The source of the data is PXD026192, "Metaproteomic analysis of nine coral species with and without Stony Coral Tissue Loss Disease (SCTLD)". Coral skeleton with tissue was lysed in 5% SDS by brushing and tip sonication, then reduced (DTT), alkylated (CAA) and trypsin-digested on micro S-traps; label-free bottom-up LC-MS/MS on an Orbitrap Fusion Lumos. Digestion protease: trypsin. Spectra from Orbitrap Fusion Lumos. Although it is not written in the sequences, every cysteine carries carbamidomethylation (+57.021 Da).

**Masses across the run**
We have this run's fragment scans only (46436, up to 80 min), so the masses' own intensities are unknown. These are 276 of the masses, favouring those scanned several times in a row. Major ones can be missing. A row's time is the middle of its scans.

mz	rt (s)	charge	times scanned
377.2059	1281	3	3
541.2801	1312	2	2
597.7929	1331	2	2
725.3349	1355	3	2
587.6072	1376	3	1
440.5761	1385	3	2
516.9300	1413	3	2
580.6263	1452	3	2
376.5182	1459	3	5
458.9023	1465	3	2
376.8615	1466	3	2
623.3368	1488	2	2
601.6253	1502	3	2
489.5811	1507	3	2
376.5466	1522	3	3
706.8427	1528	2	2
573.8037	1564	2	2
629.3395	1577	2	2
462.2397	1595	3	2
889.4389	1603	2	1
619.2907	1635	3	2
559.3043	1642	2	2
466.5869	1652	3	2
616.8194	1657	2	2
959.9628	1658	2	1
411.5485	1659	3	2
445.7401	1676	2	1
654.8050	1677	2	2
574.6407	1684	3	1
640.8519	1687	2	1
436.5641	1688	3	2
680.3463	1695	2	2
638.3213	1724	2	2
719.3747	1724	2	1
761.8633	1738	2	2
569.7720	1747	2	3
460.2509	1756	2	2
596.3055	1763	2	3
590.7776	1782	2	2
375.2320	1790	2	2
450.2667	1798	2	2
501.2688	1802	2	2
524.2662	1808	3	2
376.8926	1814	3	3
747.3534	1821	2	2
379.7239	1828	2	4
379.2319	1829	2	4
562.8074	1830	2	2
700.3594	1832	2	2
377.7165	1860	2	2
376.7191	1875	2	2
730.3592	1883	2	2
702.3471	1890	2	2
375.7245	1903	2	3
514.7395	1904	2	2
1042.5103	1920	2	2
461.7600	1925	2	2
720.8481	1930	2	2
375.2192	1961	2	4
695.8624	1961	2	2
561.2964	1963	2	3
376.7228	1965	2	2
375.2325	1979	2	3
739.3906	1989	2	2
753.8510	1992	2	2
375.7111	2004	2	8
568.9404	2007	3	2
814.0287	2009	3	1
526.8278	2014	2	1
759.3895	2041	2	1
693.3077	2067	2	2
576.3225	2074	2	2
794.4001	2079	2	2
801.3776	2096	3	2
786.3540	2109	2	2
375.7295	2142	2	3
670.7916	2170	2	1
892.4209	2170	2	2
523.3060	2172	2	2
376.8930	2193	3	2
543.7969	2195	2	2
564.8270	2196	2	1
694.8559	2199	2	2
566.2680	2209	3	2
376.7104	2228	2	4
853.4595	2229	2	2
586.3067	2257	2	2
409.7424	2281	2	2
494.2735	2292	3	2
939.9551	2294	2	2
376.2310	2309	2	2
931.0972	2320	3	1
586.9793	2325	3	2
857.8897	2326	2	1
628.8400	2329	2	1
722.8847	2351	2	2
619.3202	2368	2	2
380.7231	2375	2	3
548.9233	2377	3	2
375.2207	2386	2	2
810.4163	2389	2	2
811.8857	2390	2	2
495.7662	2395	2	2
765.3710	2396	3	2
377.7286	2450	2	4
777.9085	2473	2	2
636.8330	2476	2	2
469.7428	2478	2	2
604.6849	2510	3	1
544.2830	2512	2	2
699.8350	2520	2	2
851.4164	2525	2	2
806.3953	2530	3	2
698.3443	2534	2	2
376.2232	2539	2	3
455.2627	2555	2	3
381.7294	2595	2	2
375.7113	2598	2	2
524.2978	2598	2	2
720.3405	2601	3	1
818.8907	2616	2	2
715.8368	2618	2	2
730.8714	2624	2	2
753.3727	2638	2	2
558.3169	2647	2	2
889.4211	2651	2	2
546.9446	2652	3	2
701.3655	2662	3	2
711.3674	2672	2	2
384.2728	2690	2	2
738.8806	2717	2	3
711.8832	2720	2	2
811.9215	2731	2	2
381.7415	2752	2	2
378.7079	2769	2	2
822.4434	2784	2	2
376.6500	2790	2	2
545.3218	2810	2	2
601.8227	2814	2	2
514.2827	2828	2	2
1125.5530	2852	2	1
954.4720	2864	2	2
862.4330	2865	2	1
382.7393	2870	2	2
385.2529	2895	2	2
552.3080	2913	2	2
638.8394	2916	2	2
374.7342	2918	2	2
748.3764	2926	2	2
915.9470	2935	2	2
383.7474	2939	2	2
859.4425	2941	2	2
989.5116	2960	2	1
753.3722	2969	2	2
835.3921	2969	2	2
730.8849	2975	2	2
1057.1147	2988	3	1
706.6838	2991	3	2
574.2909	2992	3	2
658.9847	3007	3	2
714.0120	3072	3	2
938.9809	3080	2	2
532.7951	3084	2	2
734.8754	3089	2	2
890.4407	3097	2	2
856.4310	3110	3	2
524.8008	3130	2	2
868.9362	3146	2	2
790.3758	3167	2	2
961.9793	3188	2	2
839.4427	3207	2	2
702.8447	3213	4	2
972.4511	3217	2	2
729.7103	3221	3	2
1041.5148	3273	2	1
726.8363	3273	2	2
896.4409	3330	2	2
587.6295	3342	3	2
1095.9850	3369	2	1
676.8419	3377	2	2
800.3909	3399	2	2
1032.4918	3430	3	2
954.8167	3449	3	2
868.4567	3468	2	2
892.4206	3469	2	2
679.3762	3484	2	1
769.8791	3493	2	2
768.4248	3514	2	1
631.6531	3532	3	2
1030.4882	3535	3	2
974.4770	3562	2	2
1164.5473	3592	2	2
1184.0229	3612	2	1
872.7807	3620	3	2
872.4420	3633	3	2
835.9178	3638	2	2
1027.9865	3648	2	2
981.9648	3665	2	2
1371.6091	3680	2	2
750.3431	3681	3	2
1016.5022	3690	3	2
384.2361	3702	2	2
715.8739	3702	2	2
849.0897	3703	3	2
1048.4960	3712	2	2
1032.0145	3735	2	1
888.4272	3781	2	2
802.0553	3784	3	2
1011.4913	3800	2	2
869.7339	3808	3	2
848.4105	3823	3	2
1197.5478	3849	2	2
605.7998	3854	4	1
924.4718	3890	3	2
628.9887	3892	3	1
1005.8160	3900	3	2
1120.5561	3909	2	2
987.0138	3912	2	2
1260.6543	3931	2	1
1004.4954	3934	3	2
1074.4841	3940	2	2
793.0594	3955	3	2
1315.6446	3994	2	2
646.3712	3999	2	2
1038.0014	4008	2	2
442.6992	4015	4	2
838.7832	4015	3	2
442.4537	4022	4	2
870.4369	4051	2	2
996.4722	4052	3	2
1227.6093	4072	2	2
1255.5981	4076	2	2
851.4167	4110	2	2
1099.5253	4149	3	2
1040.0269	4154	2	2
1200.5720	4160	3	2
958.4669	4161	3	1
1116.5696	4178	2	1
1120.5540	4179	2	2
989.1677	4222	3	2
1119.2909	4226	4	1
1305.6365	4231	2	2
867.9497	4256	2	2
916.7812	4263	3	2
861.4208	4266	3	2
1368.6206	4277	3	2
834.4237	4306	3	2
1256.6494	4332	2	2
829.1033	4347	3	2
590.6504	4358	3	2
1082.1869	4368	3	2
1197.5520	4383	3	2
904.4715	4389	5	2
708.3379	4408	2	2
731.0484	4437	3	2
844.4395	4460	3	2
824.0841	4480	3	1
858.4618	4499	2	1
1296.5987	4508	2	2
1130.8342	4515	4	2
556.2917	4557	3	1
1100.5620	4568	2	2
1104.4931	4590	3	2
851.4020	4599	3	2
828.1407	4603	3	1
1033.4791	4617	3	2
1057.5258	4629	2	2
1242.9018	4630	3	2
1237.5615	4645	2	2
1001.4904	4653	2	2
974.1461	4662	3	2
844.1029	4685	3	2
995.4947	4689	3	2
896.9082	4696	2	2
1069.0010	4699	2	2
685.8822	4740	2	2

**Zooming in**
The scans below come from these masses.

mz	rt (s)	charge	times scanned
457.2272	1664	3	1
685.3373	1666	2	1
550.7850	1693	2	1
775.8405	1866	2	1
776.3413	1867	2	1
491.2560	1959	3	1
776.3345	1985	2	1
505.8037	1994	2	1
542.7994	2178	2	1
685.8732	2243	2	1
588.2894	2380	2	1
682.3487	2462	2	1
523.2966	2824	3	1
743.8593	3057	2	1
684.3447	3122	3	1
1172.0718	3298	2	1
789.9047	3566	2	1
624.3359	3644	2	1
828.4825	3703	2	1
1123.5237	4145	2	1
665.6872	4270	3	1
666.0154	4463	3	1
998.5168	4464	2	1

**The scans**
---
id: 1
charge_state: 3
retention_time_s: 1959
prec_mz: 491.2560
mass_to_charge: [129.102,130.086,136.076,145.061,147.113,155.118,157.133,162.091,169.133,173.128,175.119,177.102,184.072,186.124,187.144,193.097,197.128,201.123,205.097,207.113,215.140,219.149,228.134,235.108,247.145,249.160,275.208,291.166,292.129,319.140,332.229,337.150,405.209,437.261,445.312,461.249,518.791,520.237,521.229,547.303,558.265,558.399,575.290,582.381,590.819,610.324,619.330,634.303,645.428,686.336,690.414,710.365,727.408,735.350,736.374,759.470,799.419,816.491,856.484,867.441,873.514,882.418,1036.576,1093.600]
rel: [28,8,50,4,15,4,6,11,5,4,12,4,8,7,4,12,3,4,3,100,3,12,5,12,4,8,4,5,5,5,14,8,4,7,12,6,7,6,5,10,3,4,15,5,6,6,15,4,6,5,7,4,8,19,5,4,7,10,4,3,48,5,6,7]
Proposed sequence: SFGSGYGGNSLLGKK 99%
Fragment assignments:
| m/z | ion |
|---|---|
| 129.10 | y1-18 |
| 130.09 | y1-17 |
| 136.08 | imm Y |
| 145.06 | GS internal |
| 147.11 | y1 |
| 173.13 | SL-28 internal |
| 177.10 | FG-28 internal |
| 186.12 | GK internal |
| 201.12 | SL internal |
| 205.10 | FG internal |
| 207.11 | a2 |
| 235.11 | b2 |
| 275.21 | y2 |
| 292.13 | b3 |
| 332.23 | y3 |
| 437.26 | y9^2 |
| 445.31 | y4 |
| 518.79 | y10^2 |
| 547.30 | y11^2 |
| 558.40 | y5 |
| 590.82 | y12^2 |
| 610.32 | y13-18^2 |
| 619.33 | y13^2 |
| 645.43 | y6 |
| 759.47 | y7 |
| 816.49 | y8 |
| 856.48 | y9-17 |
| 873.51 | y9 |
| 1036.58 | y10 |
| 1093.60 | y11 |

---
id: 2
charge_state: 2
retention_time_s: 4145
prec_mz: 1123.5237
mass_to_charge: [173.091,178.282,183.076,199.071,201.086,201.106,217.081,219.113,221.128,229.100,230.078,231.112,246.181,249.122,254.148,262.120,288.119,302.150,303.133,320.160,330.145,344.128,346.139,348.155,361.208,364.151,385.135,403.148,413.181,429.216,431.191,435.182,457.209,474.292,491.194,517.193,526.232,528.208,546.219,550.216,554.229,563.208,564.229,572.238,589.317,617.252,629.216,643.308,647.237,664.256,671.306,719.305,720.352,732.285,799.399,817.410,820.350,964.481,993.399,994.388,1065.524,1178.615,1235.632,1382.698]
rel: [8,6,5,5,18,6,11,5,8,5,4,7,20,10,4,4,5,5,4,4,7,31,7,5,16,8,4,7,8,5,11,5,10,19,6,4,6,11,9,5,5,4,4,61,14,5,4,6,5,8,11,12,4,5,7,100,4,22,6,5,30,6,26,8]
Proposed sequence: EAFTDADNFGITFPMDLDVK 99%
Fragment assignments:
| m/z | ion |
|---|---|
| 173.09 | a2 |
| 183.08 | b2-18 |
| 199.07 | TD-18 internal |
| 201.09 | b2 |
| 201.11 | PM-28 internal |
| 217.08 | TD internal |
| 219.11 | AF internal |
| 221.13 | FT-28 internal |
| 229.10 | PM internal |
| 230.08 | DN internal |
| 231.11 | FT-18 internal |
| 246.18 | y2 |
| 249.12 | FT internal |
| 262.12 | NF internal |
| 288.12 | TDA internal |
| 320.16 | a3 |
| 330.15 | b3-18 |
| 344.13 | PMD internal |
| 346.14 | FTD-18 internal |
| 348.16 | b3 |
| 361.21 | y3 |
| 364.15 | FTD internal |
| 403.15 | TDAD internal |
| 431.19 | b4-18 |
| 457.21 | PMDL internal |
| 474.29 | y4 |
| 491.19 | FPMD internal |
| 546.22 | b5-18 |
| 564.23 | b5 |
| 572.24 | PMDLD internal |
| 589.32 | y5 |
| 617.25 | b6-18 |
| 671.31 | PMDLDV internal |
| 720.35 | y6 |
| 732.29 | b7-18 |
| 799.40 | y7-18 |
| 817.41 | y7 |
| 964.48 | y8 |
| 993.40 | b9-18 |
| 1065.52 | y9 |
| 1178.62 | y10 |
| 1235.63 | y11 |
| 1382.70 | y12 |

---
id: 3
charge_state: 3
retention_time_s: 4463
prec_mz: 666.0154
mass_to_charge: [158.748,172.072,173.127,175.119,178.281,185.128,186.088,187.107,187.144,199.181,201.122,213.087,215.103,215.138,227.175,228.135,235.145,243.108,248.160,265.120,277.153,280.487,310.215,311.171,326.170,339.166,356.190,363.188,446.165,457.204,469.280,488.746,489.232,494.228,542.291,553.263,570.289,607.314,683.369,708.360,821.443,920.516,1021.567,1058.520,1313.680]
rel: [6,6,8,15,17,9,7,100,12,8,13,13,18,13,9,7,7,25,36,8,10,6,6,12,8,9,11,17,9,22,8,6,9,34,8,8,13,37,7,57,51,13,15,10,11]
Proposed sequence: N[+0.9840]VGNAILYETVLTIMDTK 90%
Fragment assignments:
| m/z | ion |
|---|---|
| 172.07 | GN internal |
| 173.13 | TV-28 internal |
| 185.13 | AI internal |
| 186.09 | NA internal |
| 187.11 | a2 |
| 187.14 | LT-28 internal |
| 199.18 | IL-28 internal |
| 201.12 | TV internal |
| 215.10 | b2 |
| 215.14 | LT internal |
| 227.18 | IL internal |
| 243.11 | GNA internal |
| 248.16 | y2 |
| 277.15 | LY internal |
| 356.19 | GNAI internal |
| 363.19 | y3 |
| 457.20 | b5 |
| 494.23 | y4 |
| 542.29 | a6 |
| 553.26 | b6-17 |
| 570.29 | b6 |
| 607.31 | y5 |
| 683.37 | b7 |
| 708.36 | y6 |
| 821.44 | y7 |
| 920.52 | y8 |
| 1021.57 | y9 |
| 1058.52 | b10-18 |

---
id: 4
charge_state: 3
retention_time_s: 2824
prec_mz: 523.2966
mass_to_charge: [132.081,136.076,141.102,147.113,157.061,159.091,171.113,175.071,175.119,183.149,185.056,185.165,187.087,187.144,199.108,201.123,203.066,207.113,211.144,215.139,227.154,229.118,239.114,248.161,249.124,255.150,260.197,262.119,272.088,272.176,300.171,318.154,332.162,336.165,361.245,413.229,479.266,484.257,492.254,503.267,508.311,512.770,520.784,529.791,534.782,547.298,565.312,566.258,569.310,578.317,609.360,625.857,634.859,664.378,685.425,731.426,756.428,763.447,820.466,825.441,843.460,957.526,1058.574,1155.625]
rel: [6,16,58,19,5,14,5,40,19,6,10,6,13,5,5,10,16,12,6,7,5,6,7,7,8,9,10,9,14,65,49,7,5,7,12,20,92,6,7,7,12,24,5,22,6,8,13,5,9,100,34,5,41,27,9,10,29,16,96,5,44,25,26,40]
Proposed sequence: IWIPTHGVVNIYR 99%
Fragment assignments:
| m/z | ion |
|---|---|
| 136.08 | imm Y |
| 159.09 | imm W |
| 171.11 | PT-28 internal |
| 175.12 | y1 |
| 183.15 | IP-28 internal |
| 199.11 | PT internal |
| 211.14 | IP internal |
| 239.11 | TH internal |
| 272.18 | a2 |
| 300.17 | b2 |
| 318.15 | PTH-18 internal |
| 336.17 | PTH internal |
| 479.27 | y8^2 |
| 492.25 | PTHGV internal |
| 520.78 | y9-18^2 |
| 529.79 | y9^2 |
| 547.30 | y4-18 |
| 565.31 | y4 |
| 569.31 | y10-18^2 |
| 578.32 | y10^2 |
| 625.86 | y11-18^2 |
| 634.86 | y11^2 |
| 664.38 | y5 |
| 763.45 | y6 |
| 820.47 | y7 |
| 957.53 | y8 |
| 1058.57 | y9 |
| 1155.63 | y10 |

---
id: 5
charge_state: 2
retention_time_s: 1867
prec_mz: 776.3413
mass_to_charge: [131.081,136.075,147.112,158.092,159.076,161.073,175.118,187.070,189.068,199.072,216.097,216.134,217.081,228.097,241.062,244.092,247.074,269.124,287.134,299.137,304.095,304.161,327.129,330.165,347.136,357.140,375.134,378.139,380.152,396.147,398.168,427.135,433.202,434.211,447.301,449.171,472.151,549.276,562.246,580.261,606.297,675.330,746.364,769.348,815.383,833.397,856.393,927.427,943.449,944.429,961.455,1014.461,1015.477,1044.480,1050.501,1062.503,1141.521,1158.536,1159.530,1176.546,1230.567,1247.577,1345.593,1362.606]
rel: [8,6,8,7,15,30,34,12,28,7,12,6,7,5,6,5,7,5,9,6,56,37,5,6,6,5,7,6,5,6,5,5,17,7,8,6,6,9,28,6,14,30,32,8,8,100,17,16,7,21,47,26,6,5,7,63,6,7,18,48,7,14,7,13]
Proposed sequence: GMDANTQSALEEER picked at isotope +1 99%
Fragment assignments:
| m/z | ion |
|---|---|
| 131.08 | SA-28 internal |
| 158.09 | y1-17 |
| 159.08 | SA internal |
| 161.07 | a2 |
| 175.12 | y1 |
| 187.07 | DA internal |
| 189.07 | b2 |
| 216.10 | NT internal |
| 247.07 | MD internal |
| 287.13 | y2-17 |
| 304.10 | b3 |
| 304.16 | y2 |
| 347.14 | a4 |
| 375.13 | b4 |
| 433.20 | y3 |
| 472.15 | b5-17 |
| 562.25 | y4 |
| 580.26 | y10-17^2 |
| 675.33 | y5 |
| 746.36 | y6 |
| 815.38 | y7-18 |
| 833.40 | y7 |
| 943.45 | y8-18 |
| 944.43 | y8-17 |
| 961.46 | y8 |
| 1062.50 | y9 |
| 1158.54 | y10-18 |
| 1159.53 | y10-18 iso1 |
| 1176.55 | y10 |
| 1247.58 | y11 |
| 1345.59 | y12-17 |
| 1362.61 | y12 |

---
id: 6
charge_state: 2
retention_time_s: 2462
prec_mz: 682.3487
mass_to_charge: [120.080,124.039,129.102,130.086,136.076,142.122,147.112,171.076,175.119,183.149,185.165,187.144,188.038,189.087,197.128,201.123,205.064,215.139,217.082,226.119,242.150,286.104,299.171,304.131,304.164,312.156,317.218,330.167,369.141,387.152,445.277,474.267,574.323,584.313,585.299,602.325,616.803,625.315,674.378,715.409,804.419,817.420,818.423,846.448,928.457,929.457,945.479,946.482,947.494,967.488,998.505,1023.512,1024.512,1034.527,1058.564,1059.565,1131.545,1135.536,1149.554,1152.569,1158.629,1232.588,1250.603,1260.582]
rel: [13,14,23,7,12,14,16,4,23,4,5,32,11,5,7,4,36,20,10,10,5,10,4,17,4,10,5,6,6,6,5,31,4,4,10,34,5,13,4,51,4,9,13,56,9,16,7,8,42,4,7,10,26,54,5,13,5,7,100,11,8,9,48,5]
Proposed sequence: ITDSTMLQGIER 99%
Fragment assignments:
| m/z | ion |
|---|---|
| 171.08 | ST-18 internal |
| 175.12 | y1 |
| 187.14 | a2 |
| 189.09 | ST internal |
| 197.13 | b2-18 |
| 215.14 | b2 |
| 217.08 | TD internal |
| 242.15 | LQ internal |
| 299.17 | LQG internal |
| 304.16 | y2 |
| 312.16 | b3-18 |
| 330.17 | b3 |
| 474.27 | y4 |
| 584.31 | y5-18 |
| 585.30 | y5-17 |
| 602.33 | y5 |
| 616.80 | y11-18^2 |
| 715.41 | y6 |
| 846.45 | y7 |
| 947.49 | y8 |
| 1034.53 | y9 |
| 1131.55 | y10-18 |
| 1149.55 | y10 |
| 1232.59 | y11-18 |
| 1250.60 | y11 |

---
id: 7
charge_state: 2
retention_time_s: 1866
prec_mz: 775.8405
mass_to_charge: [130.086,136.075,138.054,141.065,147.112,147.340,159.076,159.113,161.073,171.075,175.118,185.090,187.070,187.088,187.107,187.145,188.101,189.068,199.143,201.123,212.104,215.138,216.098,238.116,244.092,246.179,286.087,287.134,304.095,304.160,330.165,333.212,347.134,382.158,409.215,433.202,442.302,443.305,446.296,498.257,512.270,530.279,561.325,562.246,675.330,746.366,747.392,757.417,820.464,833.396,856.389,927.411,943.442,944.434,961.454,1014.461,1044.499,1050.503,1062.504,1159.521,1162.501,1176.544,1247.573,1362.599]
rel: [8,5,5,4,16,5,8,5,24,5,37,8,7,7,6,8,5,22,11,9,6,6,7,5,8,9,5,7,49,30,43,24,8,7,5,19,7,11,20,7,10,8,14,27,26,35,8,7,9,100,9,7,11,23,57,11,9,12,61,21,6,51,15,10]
Proposed sequence: GMDANTQSALEEER 99%
Fragment assignments:
| m/z | ion |
|---|---|
| 141.07 | SA-18 internal |
| 159.08 | SA internal |
| 161.07 | a2 |
| 175.12 | y1 |
| 187.07 | DA internal |
| 188.10 | NT-28 internal |
| 189.07 | b2 |
| 216.10 | NT internal |
| 286.09 | b3-18 |
| 287.13 | y2-17 |
| 304.10 | b3 |
| 304.16 | y2 |
| 433.20 | y3 |
| 562.25 | y4 |
| 675.33 | y5 |
| 746.37 | y6 |
| 833.40 | y7 |
| 943.44 | y8-18 |
| 944.43 | y8-17 |
| 961.45 | y8 |
| 1044.50 | y9-18 |
| 1062.50 | y9 |
| 1159.52 | y10-17 |
| 1176.54 | y10 |
| 1247.57 | y11 |
| 1362.60 | y12 |

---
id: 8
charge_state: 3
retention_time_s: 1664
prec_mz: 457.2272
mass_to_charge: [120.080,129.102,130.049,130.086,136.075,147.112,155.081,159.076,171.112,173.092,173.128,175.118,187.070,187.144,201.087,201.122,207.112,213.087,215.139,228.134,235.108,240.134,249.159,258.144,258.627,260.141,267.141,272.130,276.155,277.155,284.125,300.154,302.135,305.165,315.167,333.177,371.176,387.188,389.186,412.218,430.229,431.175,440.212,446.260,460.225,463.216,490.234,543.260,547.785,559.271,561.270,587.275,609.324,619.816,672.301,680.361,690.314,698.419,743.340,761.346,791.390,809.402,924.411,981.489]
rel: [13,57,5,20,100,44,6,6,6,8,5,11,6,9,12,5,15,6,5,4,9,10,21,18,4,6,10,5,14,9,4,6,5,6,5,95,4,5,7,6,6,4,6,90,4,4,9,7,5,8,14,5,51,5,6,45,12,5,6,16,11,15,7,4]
Proposed sequence: MKETAEAYLGEK 99%
Fragment assignments:
| m/z | ion |
|---|---|
| 129.10 | y1-18 |
| 130.09 | y1-17 |
| 136.08 | imm Y |
| 147.11 | y1 |
| 155.08 | TA-18 internal |
| 159.08 | GE-28 internal |
| 171.11 | LG internal |
| 173.09 | TA internal |
| 187.07 | GE internal |
| 201.09 | AE internal |
| 207.11 | AY-28 internal |
| 235.11 | AY internal |
| 249.16 | YL-28 internal |
| 258.14 | y2-18 |
| 260.14 | b2 |
| 272.13 | b5-18^2 |
| 276.16 | y2 |
| 277.16 | YL internal |
| 284.13 | ETA-18 internal |
| 300.15 | LGE internal |
| 302.14 | ETA internal |
| 305.17 | y5^2 |
| 315.17 | y3-18 |
| 333.18 | y3 |
| 371.18 | b3-18 |
| 389.19 | b3 |
| 430.23 | KETA internal |
| 431.18 | ETAE internal |
| 446.26 | y4 |
| 463.22 | YLGE internal |
| 490.23 | b4 |
| 543.26 | b5-18 |
| 561.27 | b5 |
| 609.32 | y5 |
| 619.82 | y11^2 |
| 672.30 | b6-18 |
| 680.36 | y6 |
| 690.31 | b6 |
| 743.34 | b7-18 |
| 761.35 | b7 |
| 791.39 | y7-18 |
| 809.40 | y7 |
| 924.41 | b8 |
| 981.49 | y9 |

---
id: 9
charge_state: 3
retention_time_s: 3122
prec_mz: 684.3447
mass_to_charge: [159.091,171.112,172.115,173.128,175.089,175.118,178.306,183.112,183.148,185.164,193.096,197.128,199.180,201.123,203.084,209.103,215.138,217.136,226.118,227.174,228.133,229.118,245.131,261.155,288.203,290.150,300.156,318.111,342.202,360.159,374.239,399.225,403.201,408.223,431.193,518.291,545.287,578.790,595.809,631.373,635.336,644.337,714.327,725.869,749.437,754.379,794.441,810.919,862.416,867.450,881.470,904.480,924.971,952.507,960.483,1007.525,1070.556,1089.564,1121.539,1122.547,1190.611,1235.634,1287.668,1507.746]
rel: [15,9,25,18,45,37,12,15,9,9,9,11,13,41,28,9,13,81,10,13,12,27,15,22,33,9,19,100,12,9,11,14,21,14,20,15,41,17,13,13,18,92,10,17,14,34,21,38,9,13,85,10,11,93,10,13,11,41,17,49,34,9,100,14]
Proposed sequence: MADLLGYPTHASYITELR 99%
Fragment assignments:
| m/z | ion |
|---|---|
| 171.11 | LG internal |
| 175.09 | a2 |
| 175.12 | y1 |
| 197.13 | IT-18 internal |
| 199.18 | LL-28 internal |
| 201.12 | DL-28 internal |
| 203.08 | b2 |
| 209.10 | HA internal |
| 215.14 | IT internal |
| 227.17 | LL internal |
| 229.12 | DL internal |
| 288.20 | y2 |
| 300.16 | ADL internal |
| 318.11 | b3 |
| 342.20 | DLL internal |
| 399.23 | DLLG internal |
| 403.20 | a4 |
| 431.19 | b4 |
| 518.29 | y4 |
| 545.29 | y9^2 |
| 595.81 | y10^2 |
| 631.37 | y5 |
| 635.34 | y11-18^2 |
| 644.34 | y11^2 |
| 725.87 | y12^2 |
| 754.38 | y13^2 |
| 794.44 | y6 |
| 810.92 | y14^2 |
| 881.47 | y7 |
| 924.97 | y16^2 |
| 952.51 | y8 |
| 960.48 | y17^2 |
| 1089.56 | y9 |
| 1190.61 | y10 |
| 1287.67 | y11 |
| 1507.75 | y13 |

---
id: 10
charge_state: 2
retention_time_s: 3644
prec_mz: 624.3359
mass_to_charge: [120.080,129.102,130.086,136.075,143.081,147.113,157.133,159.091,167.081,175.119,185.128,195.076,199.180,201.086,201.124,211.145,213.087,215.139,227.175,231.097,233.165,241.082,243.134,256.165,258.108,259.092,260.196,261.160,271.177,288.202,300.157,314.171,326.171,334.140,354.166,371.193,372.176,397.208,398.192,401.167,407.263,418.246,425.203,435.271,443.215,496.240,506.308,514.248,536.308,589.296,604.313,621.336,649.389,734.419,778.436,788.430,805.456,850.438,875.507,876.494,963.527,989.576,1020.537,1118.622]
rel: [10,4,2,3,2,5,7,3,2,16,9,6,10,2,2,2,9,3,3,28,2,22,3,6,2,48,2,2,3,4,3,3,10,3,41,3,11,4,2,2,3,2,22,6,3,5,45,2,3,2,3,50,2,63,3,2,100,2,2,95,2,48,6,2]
Proposed sequence: EELAALDAFLR 99%
Fragment assignments:
| m/z | ion |
|---|---|
| 120.08 | imm F |
| 143.08 | AA internal |
| 157.13 | LA-28 internal |
| 175.12 | y1 |
| 185.13 | LA internal |
| 215.14 | EL-28 internal |
| 231.10 | a2 |
| 233.17 | FL-28 internal |
| 241.08 | b2-18 |
| 243.13 | EL internal |
| 256.17 | LAA internal |
| 259.09 | b2 |
| 261.16 | FL internal |
| 271.18 | y2-17 |
| 288.20 | y2 |
| 300.16 | ALD internal |
| 314.17 | ELA internal |
| 334.14 | DAF internal |
| 354.17 | b3-18 |
| 371.19 | AALD internal |
| 372.18 | b3 |
| 418.25 | y3-17 |
| 425.20 | b4-18 |
| 435.27 | y3 |
| 443.22 | b4 |
| 496.24 | b5-18 |
| 506.31 | y4 |
| 514.25 | b5 |
| 604.31 | y5-17 |
| 621.34 | y5 |
| 734.42 | y6 |
| 788.43 | y7-17 |
| 805.46 | y7 |
| 876.49 | y8 |
| 989.58 | y9 |
| 1118.62 | y10 |

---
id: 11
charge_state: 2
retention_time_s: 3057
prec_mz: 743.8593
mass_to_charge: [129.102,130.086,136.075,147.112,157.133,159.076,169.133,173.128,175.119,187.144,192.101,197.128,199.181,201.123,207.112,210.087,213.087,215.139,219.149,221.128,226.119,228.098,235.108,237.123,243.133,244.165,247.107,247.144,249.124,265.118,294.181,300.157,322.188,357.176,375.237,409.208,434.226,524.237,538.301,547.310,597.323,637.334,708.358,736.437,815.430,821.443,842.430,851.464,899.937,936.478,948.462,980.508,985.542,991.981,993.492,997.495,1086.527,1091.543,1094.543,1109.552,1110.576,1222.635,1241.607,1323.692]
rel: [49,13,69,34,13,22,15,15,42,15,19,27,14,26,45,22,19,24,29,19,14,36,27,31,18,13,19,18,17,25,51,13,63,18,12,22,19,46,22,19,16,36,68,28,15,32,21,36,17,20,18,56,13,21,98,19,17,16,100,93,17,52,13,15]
Proposed sequence: GTSFTGDIAIDDFK 99%
Fragment assignments:
| m/z | ion |
|---|---|
| 129.10 | y1-18 |
| 130.09 | y1-17 |
| 147.11 | y1 |
| 159.08 | b2 |
| 228.10 | b3-18 |
| 294.18 | y2 |
| 300.16 | DIA internal |
| 357.18 | GDIA internal |
| 409.21 | y3 |
| 524.24 | y4 |
| 708.36 | y6 |
| 821.44 | y7 |
| 936.48 | y8 |
| 993.49 | y9 |
| 1094.54 | y10 |
| 1241.61 | y11 |

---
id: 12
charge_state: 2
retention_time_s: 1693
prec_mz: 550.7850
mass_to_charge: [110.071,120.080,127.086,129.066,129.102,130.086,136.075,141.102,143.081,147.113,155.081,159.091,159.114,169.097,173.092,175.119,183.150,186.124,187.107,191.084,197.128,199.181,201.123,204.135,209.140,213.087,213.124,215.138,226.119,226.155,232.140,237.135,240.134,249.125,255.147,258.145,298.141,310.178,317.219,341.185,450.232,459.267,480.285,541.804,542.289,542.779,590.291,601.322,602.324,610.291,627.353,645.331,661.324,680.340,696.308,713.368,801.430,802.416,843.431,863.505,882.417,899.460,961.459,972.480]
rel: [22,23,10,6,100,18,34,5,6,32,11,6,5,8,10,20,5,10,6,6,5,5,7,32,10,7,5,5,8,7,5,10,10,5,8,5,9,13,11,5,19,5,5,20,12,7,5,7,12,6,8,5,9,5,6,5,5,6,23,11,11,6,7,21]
Proposed sequence: KETDFYLGK 99%
Fragment assignments:
| m/z | ion |
|---|---|
| 120.08 | imm F |
| 129.10 | y1-18 |
| 130.09 | y1-17 |
| 136.08 | imm Y |
| 147.11 | y1 |
| 186.12 | y2-18 |
| 187.11 | y2-17 |
| 204.14 | y2 |
| 240.13 | b2-18 |
| 258.15 | b2 |
| 317.22 | y3 |
| 341.19 | b3-18 |
| 480.29 | y4 |
| 627.35 | y5 |
| 843.43 | y7 |
| 972.48 | y8 |

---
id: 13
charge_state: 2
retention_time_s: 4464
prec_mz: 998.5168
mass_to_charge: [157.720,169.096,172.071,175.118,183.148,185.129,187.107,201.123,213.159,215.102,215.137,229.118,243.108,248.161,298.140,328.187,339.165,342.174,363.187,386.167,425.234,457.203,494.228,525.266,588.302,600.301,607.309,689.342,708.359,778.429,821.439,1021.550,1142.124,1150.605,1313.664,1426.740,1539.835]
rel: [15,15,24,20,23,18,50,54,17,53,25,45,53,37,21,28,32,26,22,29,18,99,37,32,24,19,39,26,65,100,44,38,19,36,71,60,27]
Same neutral mass as scan 3, in a different charge state and at about the same time. The peaks in common include that scan's b5, y2, y3, y4, y5, y6, y7 and y9.
Proposed sequence: N[+0.9840]VGNAILYETVLTIMDTK 90% / NVGN[+0.9840]AILYETVLTIMDTK 5%
The site of the modification is ambiguous.
Fragment assignments, assuming the first:
| m/z | ion |
|---|---|
| 172.07 | GN internal |
| 185.13 | AI internal |
| 187.11 | a2 |
| 201.12 | TV internal |
| 213.16 | VL internal |
| 215.10 | b2 |
| 215.14 | LT internal |
| 243.11 | GNA internal |
| 248.16 | y2 |
| 342.17 | VGNA internal |
| 363.19 | y3 |
| 386.17 | b4 |
| 457.20 | b5 |
| 494.23 | y4 |
| 607.31 | y5 |
| 708.36 | y6 |
| 821.44 | y7 |
| 1021.55 | y9 |
| 1150.61 | y10 |
| 1313.66 | y11 |
| 1426.74 | y12 |
| 1539.84 | y13 |

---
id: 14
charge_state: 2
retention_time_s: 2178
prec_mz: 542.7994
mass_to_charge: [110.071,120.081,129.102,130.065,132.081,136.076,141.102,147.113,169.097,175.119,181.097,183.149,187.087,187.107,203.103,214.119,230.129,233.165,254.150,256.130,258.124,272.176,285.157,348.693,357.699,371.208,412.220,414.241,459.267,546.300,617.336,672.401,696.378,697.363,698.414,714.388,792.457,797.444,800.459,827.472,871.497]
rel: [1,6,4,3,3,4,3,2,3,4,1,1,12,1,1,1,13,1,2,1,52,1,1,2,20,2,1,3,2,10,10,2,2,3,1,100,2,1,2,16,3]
Proposed sequence: AWLPASGVQR 99%
Fragment assignments:
| m/z | ion |
|---|---|
| 141.10 | PA-28 internal |
| 169.10 | PA internal |
| 175.12 | y1 |
| 230.13 | a2 |
| 256.13 | PAS internal |
| 258.12 | b2 |
| 285.16 | GVQ internal |
| 348.69 | y7-18^2 |
| 357.70 | y7^2 |
| 371.21 | b3 |
| 412.22 | PASGV internal |
| 414.24 | y8^2 |
| 459.27 | y4 |
| 546.30 | y5 |
| 617.34 | y6 |
| 696.38 | y7-18 |
| 697.36 | y7-17 |
| 714.39 | y7 |
| 827.47 | y8 |

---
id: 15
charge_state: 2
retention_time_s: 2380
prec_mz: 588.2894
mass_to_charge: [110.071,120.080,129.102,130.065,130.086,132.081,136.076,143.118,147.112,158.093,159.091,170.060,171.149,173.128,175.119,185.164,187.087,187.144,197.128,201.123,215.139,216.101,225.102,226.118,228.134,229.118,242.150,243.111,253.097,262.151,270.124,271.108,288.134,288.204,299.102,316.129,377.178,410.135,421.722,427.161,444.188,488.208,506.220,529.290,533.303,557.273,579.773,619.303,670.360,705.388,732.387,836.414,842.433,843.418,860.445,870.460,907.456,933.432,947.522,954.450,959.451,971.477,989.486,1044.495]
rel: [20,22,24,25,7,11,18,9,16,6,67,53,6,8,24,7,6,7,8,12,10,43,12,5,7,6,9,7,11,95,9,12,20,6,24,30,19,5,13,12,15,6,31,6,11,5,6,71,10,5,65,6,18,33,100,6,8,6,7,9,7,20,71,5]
Proposed sequence: WEQLLEDSR 99%
Fragment assignments:
| m/z | ion |
|---|---|
| 158.09 | y1-17 |
| 159.09 | imm W |
| 175.12 | y1 |
| 242.15 | QL internal |
| 262.15 | y2 |
| 288.13 | a2 |
| 316.13 | b2 |
| 377.18 | y3 |
| 421.72 | y7-18^2 |
| 427.16 | b3-17 |
| 444.19 | b3 |
| 488.21 | y4-18 |
| 506.22 | y4 |
| 557.27 | b4 |
| 579.77 | precursor-17^2 |
| 619.30 | y5 |
| 670.36 | b5 |
| 732.39 | y6 |
| 842.43 | y7-18 |
| 843.42 | y7-17 |
| 860.45 | y7 |
| 971.48 | y8-18 |
| 989.49 | y8 |

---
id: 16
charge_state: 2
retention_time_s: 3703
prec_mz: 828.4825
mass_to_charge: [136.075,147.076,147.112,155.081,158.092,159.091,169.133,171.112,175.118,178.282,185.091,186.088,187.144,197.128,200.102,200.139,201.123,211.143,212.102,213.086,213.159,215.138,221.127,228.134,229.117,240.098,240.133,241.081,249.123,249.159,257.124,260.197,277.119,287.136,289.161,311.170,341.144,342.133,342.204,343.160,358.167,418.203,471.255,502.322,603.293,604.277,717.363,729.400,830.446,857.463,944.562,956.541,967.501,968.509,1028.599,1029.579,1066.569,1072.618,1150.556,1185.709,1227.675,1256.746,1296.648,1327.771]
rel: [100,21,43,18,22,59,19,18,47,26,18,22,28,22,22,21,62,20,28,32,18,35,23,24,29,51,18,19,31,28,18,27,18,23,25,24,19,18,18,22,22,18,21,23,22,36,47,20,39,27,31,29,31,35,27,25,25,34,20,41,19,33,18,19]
Proposed sequence: ITNAALQTELVEILK 99%
Fragment assignments:
| m/z | ion |
|---|---|
| 147.11 | y1 |
| 187.14 | a2 |
| 197.13 | b2-18 |
| 215.14 | b2 |
| 257.12 | NAA internal |
| 260.20 | y2 |
| 287.14 | TNA internal |
| 311.17 | b3-18 |
| 471.26 | b5 |
| 502.32 | y4 |
| 944.56 | y8 |
| 1072.62 | y9 |
| 1185.71 | y10 |
| 1256.75 | y11 |
| 1327.77 | y12 |

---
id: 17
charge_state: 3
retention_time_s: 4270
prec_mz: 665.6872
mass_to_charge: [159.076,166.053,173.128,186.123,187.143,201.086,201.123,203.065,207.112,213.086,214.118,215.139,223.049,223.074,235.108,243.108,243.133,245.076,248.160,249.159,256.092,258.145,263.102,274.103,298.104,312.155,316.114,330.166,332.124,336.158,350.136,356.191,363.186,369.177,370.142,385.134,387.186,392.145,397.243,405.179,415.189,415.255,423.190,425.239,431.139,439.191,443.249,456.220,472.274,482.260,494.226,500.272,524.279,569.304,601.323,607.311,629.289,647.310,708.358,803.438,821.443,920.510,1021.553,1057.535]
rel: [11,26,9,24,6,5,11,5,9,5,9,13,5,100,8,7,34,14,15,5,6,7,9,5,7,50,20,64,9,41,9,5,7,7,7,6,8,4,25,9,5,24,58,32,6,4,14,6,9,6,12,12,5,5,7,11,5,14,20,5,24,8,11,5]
Against scan 13, the neutral mass is about 0.98 Da lighter. The peaks in common include scan 13's y2, y3, y4, y5, y6, y7 and y9. Moved by the same mass: that scan's b2 to 214.12, b5 to 456.22.
Proposed sequence: NVGNAILYETVLTIMDTK 99%
Fragment assignments:
| m/z | ion |
|---|---|
| 186.12 | a2 |
| 214.12 | b2 |
| 248.16 | y2 |
| 363.19 | y3 |
| 439.19 | b5-17 |
| 456.22 | b5 |
| 494.23 | y4 |
| 569.30 | b6 |
| 607.31 | y5 |
| 708.36 | y6 |
| 803.44 | y7-18 |
| 821.44 | y7 |
| 920.51 | y8 |
| 1021.55 | y9 |
| 1057.54 | b10-18 |

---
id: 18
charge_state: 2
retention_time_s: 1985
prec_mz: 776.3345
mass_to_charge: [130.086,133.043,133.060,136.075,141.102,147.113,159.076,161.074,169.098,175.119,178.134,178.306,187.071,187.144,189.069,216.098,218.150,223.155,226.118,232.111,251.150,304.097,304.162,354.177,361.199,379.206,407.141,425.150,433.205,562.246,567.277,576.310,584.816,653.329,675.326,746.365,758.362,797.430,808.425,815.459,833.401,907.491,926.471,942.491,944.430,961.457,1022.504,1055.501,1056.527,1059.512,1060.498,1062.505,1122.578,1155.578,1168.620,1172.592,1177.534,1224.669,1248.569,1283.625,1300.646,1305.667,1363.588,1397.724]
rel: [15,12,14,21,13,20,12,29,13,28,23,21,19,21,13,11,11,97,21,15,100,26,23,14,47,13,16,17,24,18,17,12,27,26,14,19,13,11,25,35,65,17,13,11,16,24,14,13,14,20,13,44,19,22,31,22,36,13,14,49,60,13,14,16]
Relative to scan 7, the neutral mass is about 0.99 Da heavier. Shared peaks include that scan's y2, y3, y4, y5, y6, y7, y8 and y9. Moved by the same mass: scan 7's y10 to 1177.53, y11 to 1248.57, y12 to 1363.59.
Proposed sequence: GMDAN[+0.9840]TQSALEEER 99%
Fragment assignments:
| m/z | ion |
|---|---|
| 161.07 | a2 |
| 175.12 | y1 |
| 189.07 | b2 |
| 304.10 | b3 |
| 304.16 | y2 |
| 433.21 | y3 |
| 562.25 | y4 |
| 675.33 | y5 |
| 746.37 | y6 |
| 833.40 | y7 |
| 944.43 | y8-17 |
| 961.46 | y8 |
| 1062.51 | y9 |
| 1177.53 | y10 |
| 1248.57 | y11 |
| 1363.59 | y12 |

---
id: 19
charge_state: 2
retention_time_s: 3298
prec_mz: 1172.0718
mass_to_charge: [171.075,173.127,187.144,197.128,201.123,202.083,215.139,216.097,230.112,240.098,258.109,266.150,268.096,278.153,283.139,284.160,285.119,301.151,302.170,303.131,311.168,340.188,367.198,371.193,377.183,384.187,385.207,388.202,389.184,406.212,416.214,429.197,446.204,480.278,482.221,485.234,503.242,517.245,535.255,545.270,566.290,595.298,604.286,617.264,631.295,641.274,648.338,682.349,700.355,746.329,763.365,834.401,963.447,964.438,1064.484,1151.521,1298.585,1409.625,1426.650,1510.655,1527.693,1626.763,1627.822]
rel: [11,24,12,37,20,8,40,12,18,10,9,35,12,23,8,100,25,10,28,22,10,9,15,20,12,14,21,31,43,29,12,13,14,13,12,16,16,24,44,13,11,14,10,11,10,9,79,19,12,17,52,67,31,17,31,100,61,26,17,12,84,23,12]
Proposed sequence: LTSLTNSVTQFSTEADLEQMK 99%
Fragment assignments:
| m/z | ion |
|---|---|
| 173.13 | SL-28 internal |
| 187.14 | a2 |
| 197.13 | b2-18 |
| 201.12 | SL internal |
| 202.08 | NS internal |
| 215.14 | b2 |
| 216.10 | TN internal |
| 230.11 | TQ internal |
| 240.10 | EQ-18 internal |
| 258.11 | EQ internal |
| 278.15 | y2 |
| 283.14 | NSV-18 internal |
| 284.16 | b3-18 |
| 285.12 | TNS-18 internal |
| 301.15 | NSV internal |
| 302.17 | b3 |
| 303.13 | TNS internal |
| 371.19 | LEQ internal |
| 377.18 | TQF internal |
| 388.20 | y3-18 |
| 389.18 | y3-17 |
| 406.21 | y3 |
| 416.21 | SLTN internal |
| 429.20 | EADL internal |
| 517.25 | y4-18 |
| 535.26 | y4 |
| 648.34 | y5 |
| 700.36 | b7-17 |
| 763.37 | y6 |
| 834.40 | y7 |
| 963.45 | y8 |
| 1064.48 | y9 |
| 1151.52 | y10 |
| 1298.59 | y11 |
| 1409.63 | y12-17 |
| 1426.65 | y12 |
| 1527.69 | y13 |
| 1626.76 | y14 |

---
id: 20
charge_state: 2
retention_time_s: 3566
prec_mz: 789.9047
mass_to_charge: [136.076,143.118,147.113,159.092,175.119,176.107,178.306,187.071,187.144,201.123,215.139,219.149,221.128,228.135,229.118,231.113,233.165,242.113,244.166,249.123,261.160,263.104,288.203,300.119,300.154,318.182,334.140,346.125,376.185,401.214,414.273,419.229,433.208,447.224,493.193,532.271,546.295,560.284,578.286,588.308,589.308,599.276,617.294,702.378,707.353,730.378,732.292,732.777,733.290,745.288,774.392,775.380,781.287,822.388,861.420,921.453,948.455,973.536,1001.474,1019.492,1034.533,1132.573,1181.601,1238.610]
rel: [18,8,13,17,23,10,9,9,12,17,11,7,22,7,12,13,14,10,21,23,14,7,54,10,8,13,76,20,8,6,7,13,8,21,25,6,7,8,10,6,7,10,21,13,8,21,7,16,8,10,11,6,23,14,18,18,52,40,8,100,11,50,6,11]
Proposed sequence: ADFLIASSWANDIR 90%
Fragment assignments:
| m/z | ion |
|---|---|
| 159.09 | imm W |
| 175.12 | y1 |
| 187.07 | b2 |
| 201.12 | DI-28 internal |
| 229.12 | DI internal |
| 233.17 | FL-28 internal |
| 261.16 | FL internal |
| 263.10 | DF internal |
| 288.20 | y2 |
| 334.14 | b3 |
| 376.19 | DFL internal |
| 419.23 | a4 |
| 447.22 | b4 |
| 588.31 | y5 |
| 774.39 | y6 |
| 861.42 | y7 |
| 948.46 | y8 |
| 1001.47 | y9-18 |
| 1019.49 | y9 |
| 1132.57 | y10 |

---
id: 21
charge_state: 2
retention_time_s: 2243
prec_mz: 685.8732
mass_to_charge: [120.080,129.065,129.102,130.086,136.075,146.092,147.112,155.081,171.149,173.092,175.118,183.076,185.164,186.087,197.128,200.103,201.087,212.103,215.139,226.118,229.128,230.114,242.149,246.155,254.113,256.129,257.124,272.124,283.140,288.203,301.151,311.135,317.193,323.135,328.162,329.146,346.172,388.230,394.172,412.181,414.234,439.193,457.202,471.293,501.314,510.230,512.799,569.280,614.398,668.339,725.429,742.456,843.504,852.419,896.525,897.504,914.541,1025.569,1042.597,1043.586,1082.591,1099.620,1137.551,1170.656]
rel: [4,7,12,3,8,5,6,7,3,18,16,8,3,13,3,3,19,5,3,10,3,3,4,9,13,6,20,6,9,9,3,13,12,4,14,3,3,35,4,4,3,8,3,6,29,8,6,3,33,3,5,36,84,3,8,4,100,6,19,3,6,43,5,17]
Proposed sequence: unknown

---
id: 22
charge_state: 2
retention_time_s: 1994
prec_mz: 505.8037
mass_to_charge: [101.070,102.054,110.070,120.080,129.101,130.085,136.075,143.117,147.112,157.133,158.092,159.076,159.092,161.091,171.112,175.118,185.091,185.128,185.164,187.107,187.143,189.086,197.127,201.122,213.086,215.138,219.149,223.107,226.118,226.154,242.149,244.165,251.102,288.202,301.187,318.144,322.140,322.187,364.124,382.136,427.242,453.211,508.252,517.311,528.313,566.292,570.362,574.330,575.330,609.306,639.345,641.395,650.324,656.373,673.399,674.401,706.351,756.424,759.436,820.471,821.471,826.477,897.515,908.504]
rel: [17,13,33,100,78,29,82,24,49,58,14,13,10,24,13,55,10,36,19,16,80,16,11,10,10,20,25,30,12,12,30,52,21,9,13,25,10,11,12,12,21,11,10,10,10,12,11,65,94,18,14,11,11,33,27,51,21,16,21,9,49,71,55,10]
Proposed sequence: IAGIQNGIPK 98%
Fragment assignments:
| m/z | ion |
|---|---|
| 101.07 | imm Q |
| 129.10 | y1-18 |
| 130.09 | y1-17 |
| 147.11 | y1 |
| 157.13 | a2 |
| 185.13 | b2 |
| 226.15 | y2-18 |
| 242.15 | b3 |
| 244.17 | y2 |
| 528.31 | y5 |
| 639.35 | y6-17 |
| 656.37 | y6 |
| 826.48 | y8 |
| 897.52 | y9 |
Probably co-isolated: TSFVGTLQR/2 at m/z 504.78, with y1 175.12, b2 189.09, y4 517.31, y5 574.33, y6 673.40, y7 820.47

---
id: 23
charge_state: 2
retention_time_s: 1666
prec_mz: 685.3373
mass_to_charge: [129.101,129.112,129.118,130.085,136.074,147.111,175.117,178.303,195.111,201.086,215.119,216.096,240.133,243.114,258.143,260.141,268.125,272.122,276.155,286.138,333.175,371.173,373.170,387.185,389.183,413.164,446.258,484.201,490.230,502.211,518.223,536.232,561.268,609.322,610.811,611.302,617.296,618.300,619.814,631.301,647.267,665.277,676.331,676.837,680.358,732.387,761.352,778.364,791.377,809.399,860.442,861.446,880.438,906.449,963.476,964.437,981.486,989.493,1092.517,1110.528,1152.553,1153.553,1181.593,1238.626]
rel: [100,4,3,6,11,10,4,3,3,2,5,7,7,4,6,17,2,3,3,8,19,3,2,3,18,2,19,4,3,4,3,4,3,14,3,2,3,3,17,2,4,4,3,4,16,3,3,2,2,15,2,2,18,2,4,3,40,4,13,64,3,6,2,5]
The same neutral mass as scan 8, at another charge and at about the same time. Recurring here: that scan's y2, y3, y4, y5, y6, y7, y9 and y11^2.
Proposed sequence: MKETAEAYLGEK 99%
Fragment assignments:
| m/z | ion |
|---|---|
| 129.10 | y1-18 |
| 130.09 | y1-17 |
| 136.07 | imm Y |
| 147.11 | y1 |
| 201.09 | AE internal |
| 243.11 | b2-17 |
| 258.14 | y2-18 |
| 260.14 | b2 |
| 272.12 | AEA internal |
| 276.16 | y2 |
| 333.18 | y3 |
| 371.17 | b3-18 |
| 373.17 | TAEA internal |
| 389.18 | b3 |
| 446.26 | y4 |
| 490.23 | b4 |
| 561.27 | b5 |
| 609.32 | y5 |
| 610.81 | y11-18^2 |
| 611.30 | y11-17^2 |
| 619.81 | y11^2 |
| 676.33 | precursor-18^2 |
| 676.84 | precursor-18^2 iso1 |
| 680.36 | y6 |
| 761.35 | b7 |
| 809.40 | y7 |
| 880.44 | y8 |
| 963.48 | y9-18 |
| 981.49 | y9 |
| 1092.52 | y10-18 |
| 1110.53 | y10 |
| 1238.63 | y11 |

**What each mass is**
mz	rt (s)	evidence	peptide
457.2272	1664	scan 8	MKETAEAYLGEK
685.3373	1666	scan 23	MKETAEAYLGEK
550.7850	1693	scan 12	KETDFYLGK
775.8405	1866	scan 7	GMDANTQSALEEER
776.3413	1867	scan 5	GMDANTQSALEEER picked at isotope +1
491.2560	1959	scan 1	SFGSGYGGNSLLGKK
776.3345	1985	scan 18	GMDAN[+0.9840]TQSALEEER
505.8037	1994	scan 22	IAGIQNGIPK
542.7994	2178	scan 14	AWLPASGVQR
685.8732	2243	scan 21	no label
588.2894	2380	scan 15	WEQLLEDSR
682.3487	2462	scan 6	ITDSTMLQGIER
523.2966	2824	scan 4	IWIPTHGVVNIYR
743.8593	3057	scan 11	GTSFTGDIAIDDFK
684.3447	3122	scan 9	MADLLGYPTHASYITELR
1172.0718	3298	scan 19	LTSLTNSVTQFSTEADLEQMK
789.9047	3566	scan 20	ADFLIASSWANDIR
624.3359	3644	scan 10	EELAALDAFLR
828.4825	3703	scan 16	ITNAALQTELVEILK
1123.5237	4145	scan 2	EAFTDADNFGITFPMDLDVK
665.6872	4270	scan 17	NVGNAILYETVLTIMDTK
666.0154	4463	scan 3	N[+0.9840]VGNAILYETVLTIMDTK
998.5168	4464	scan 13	N[+0.9840]VGNAILYETVLTIMDTK (site uncertain)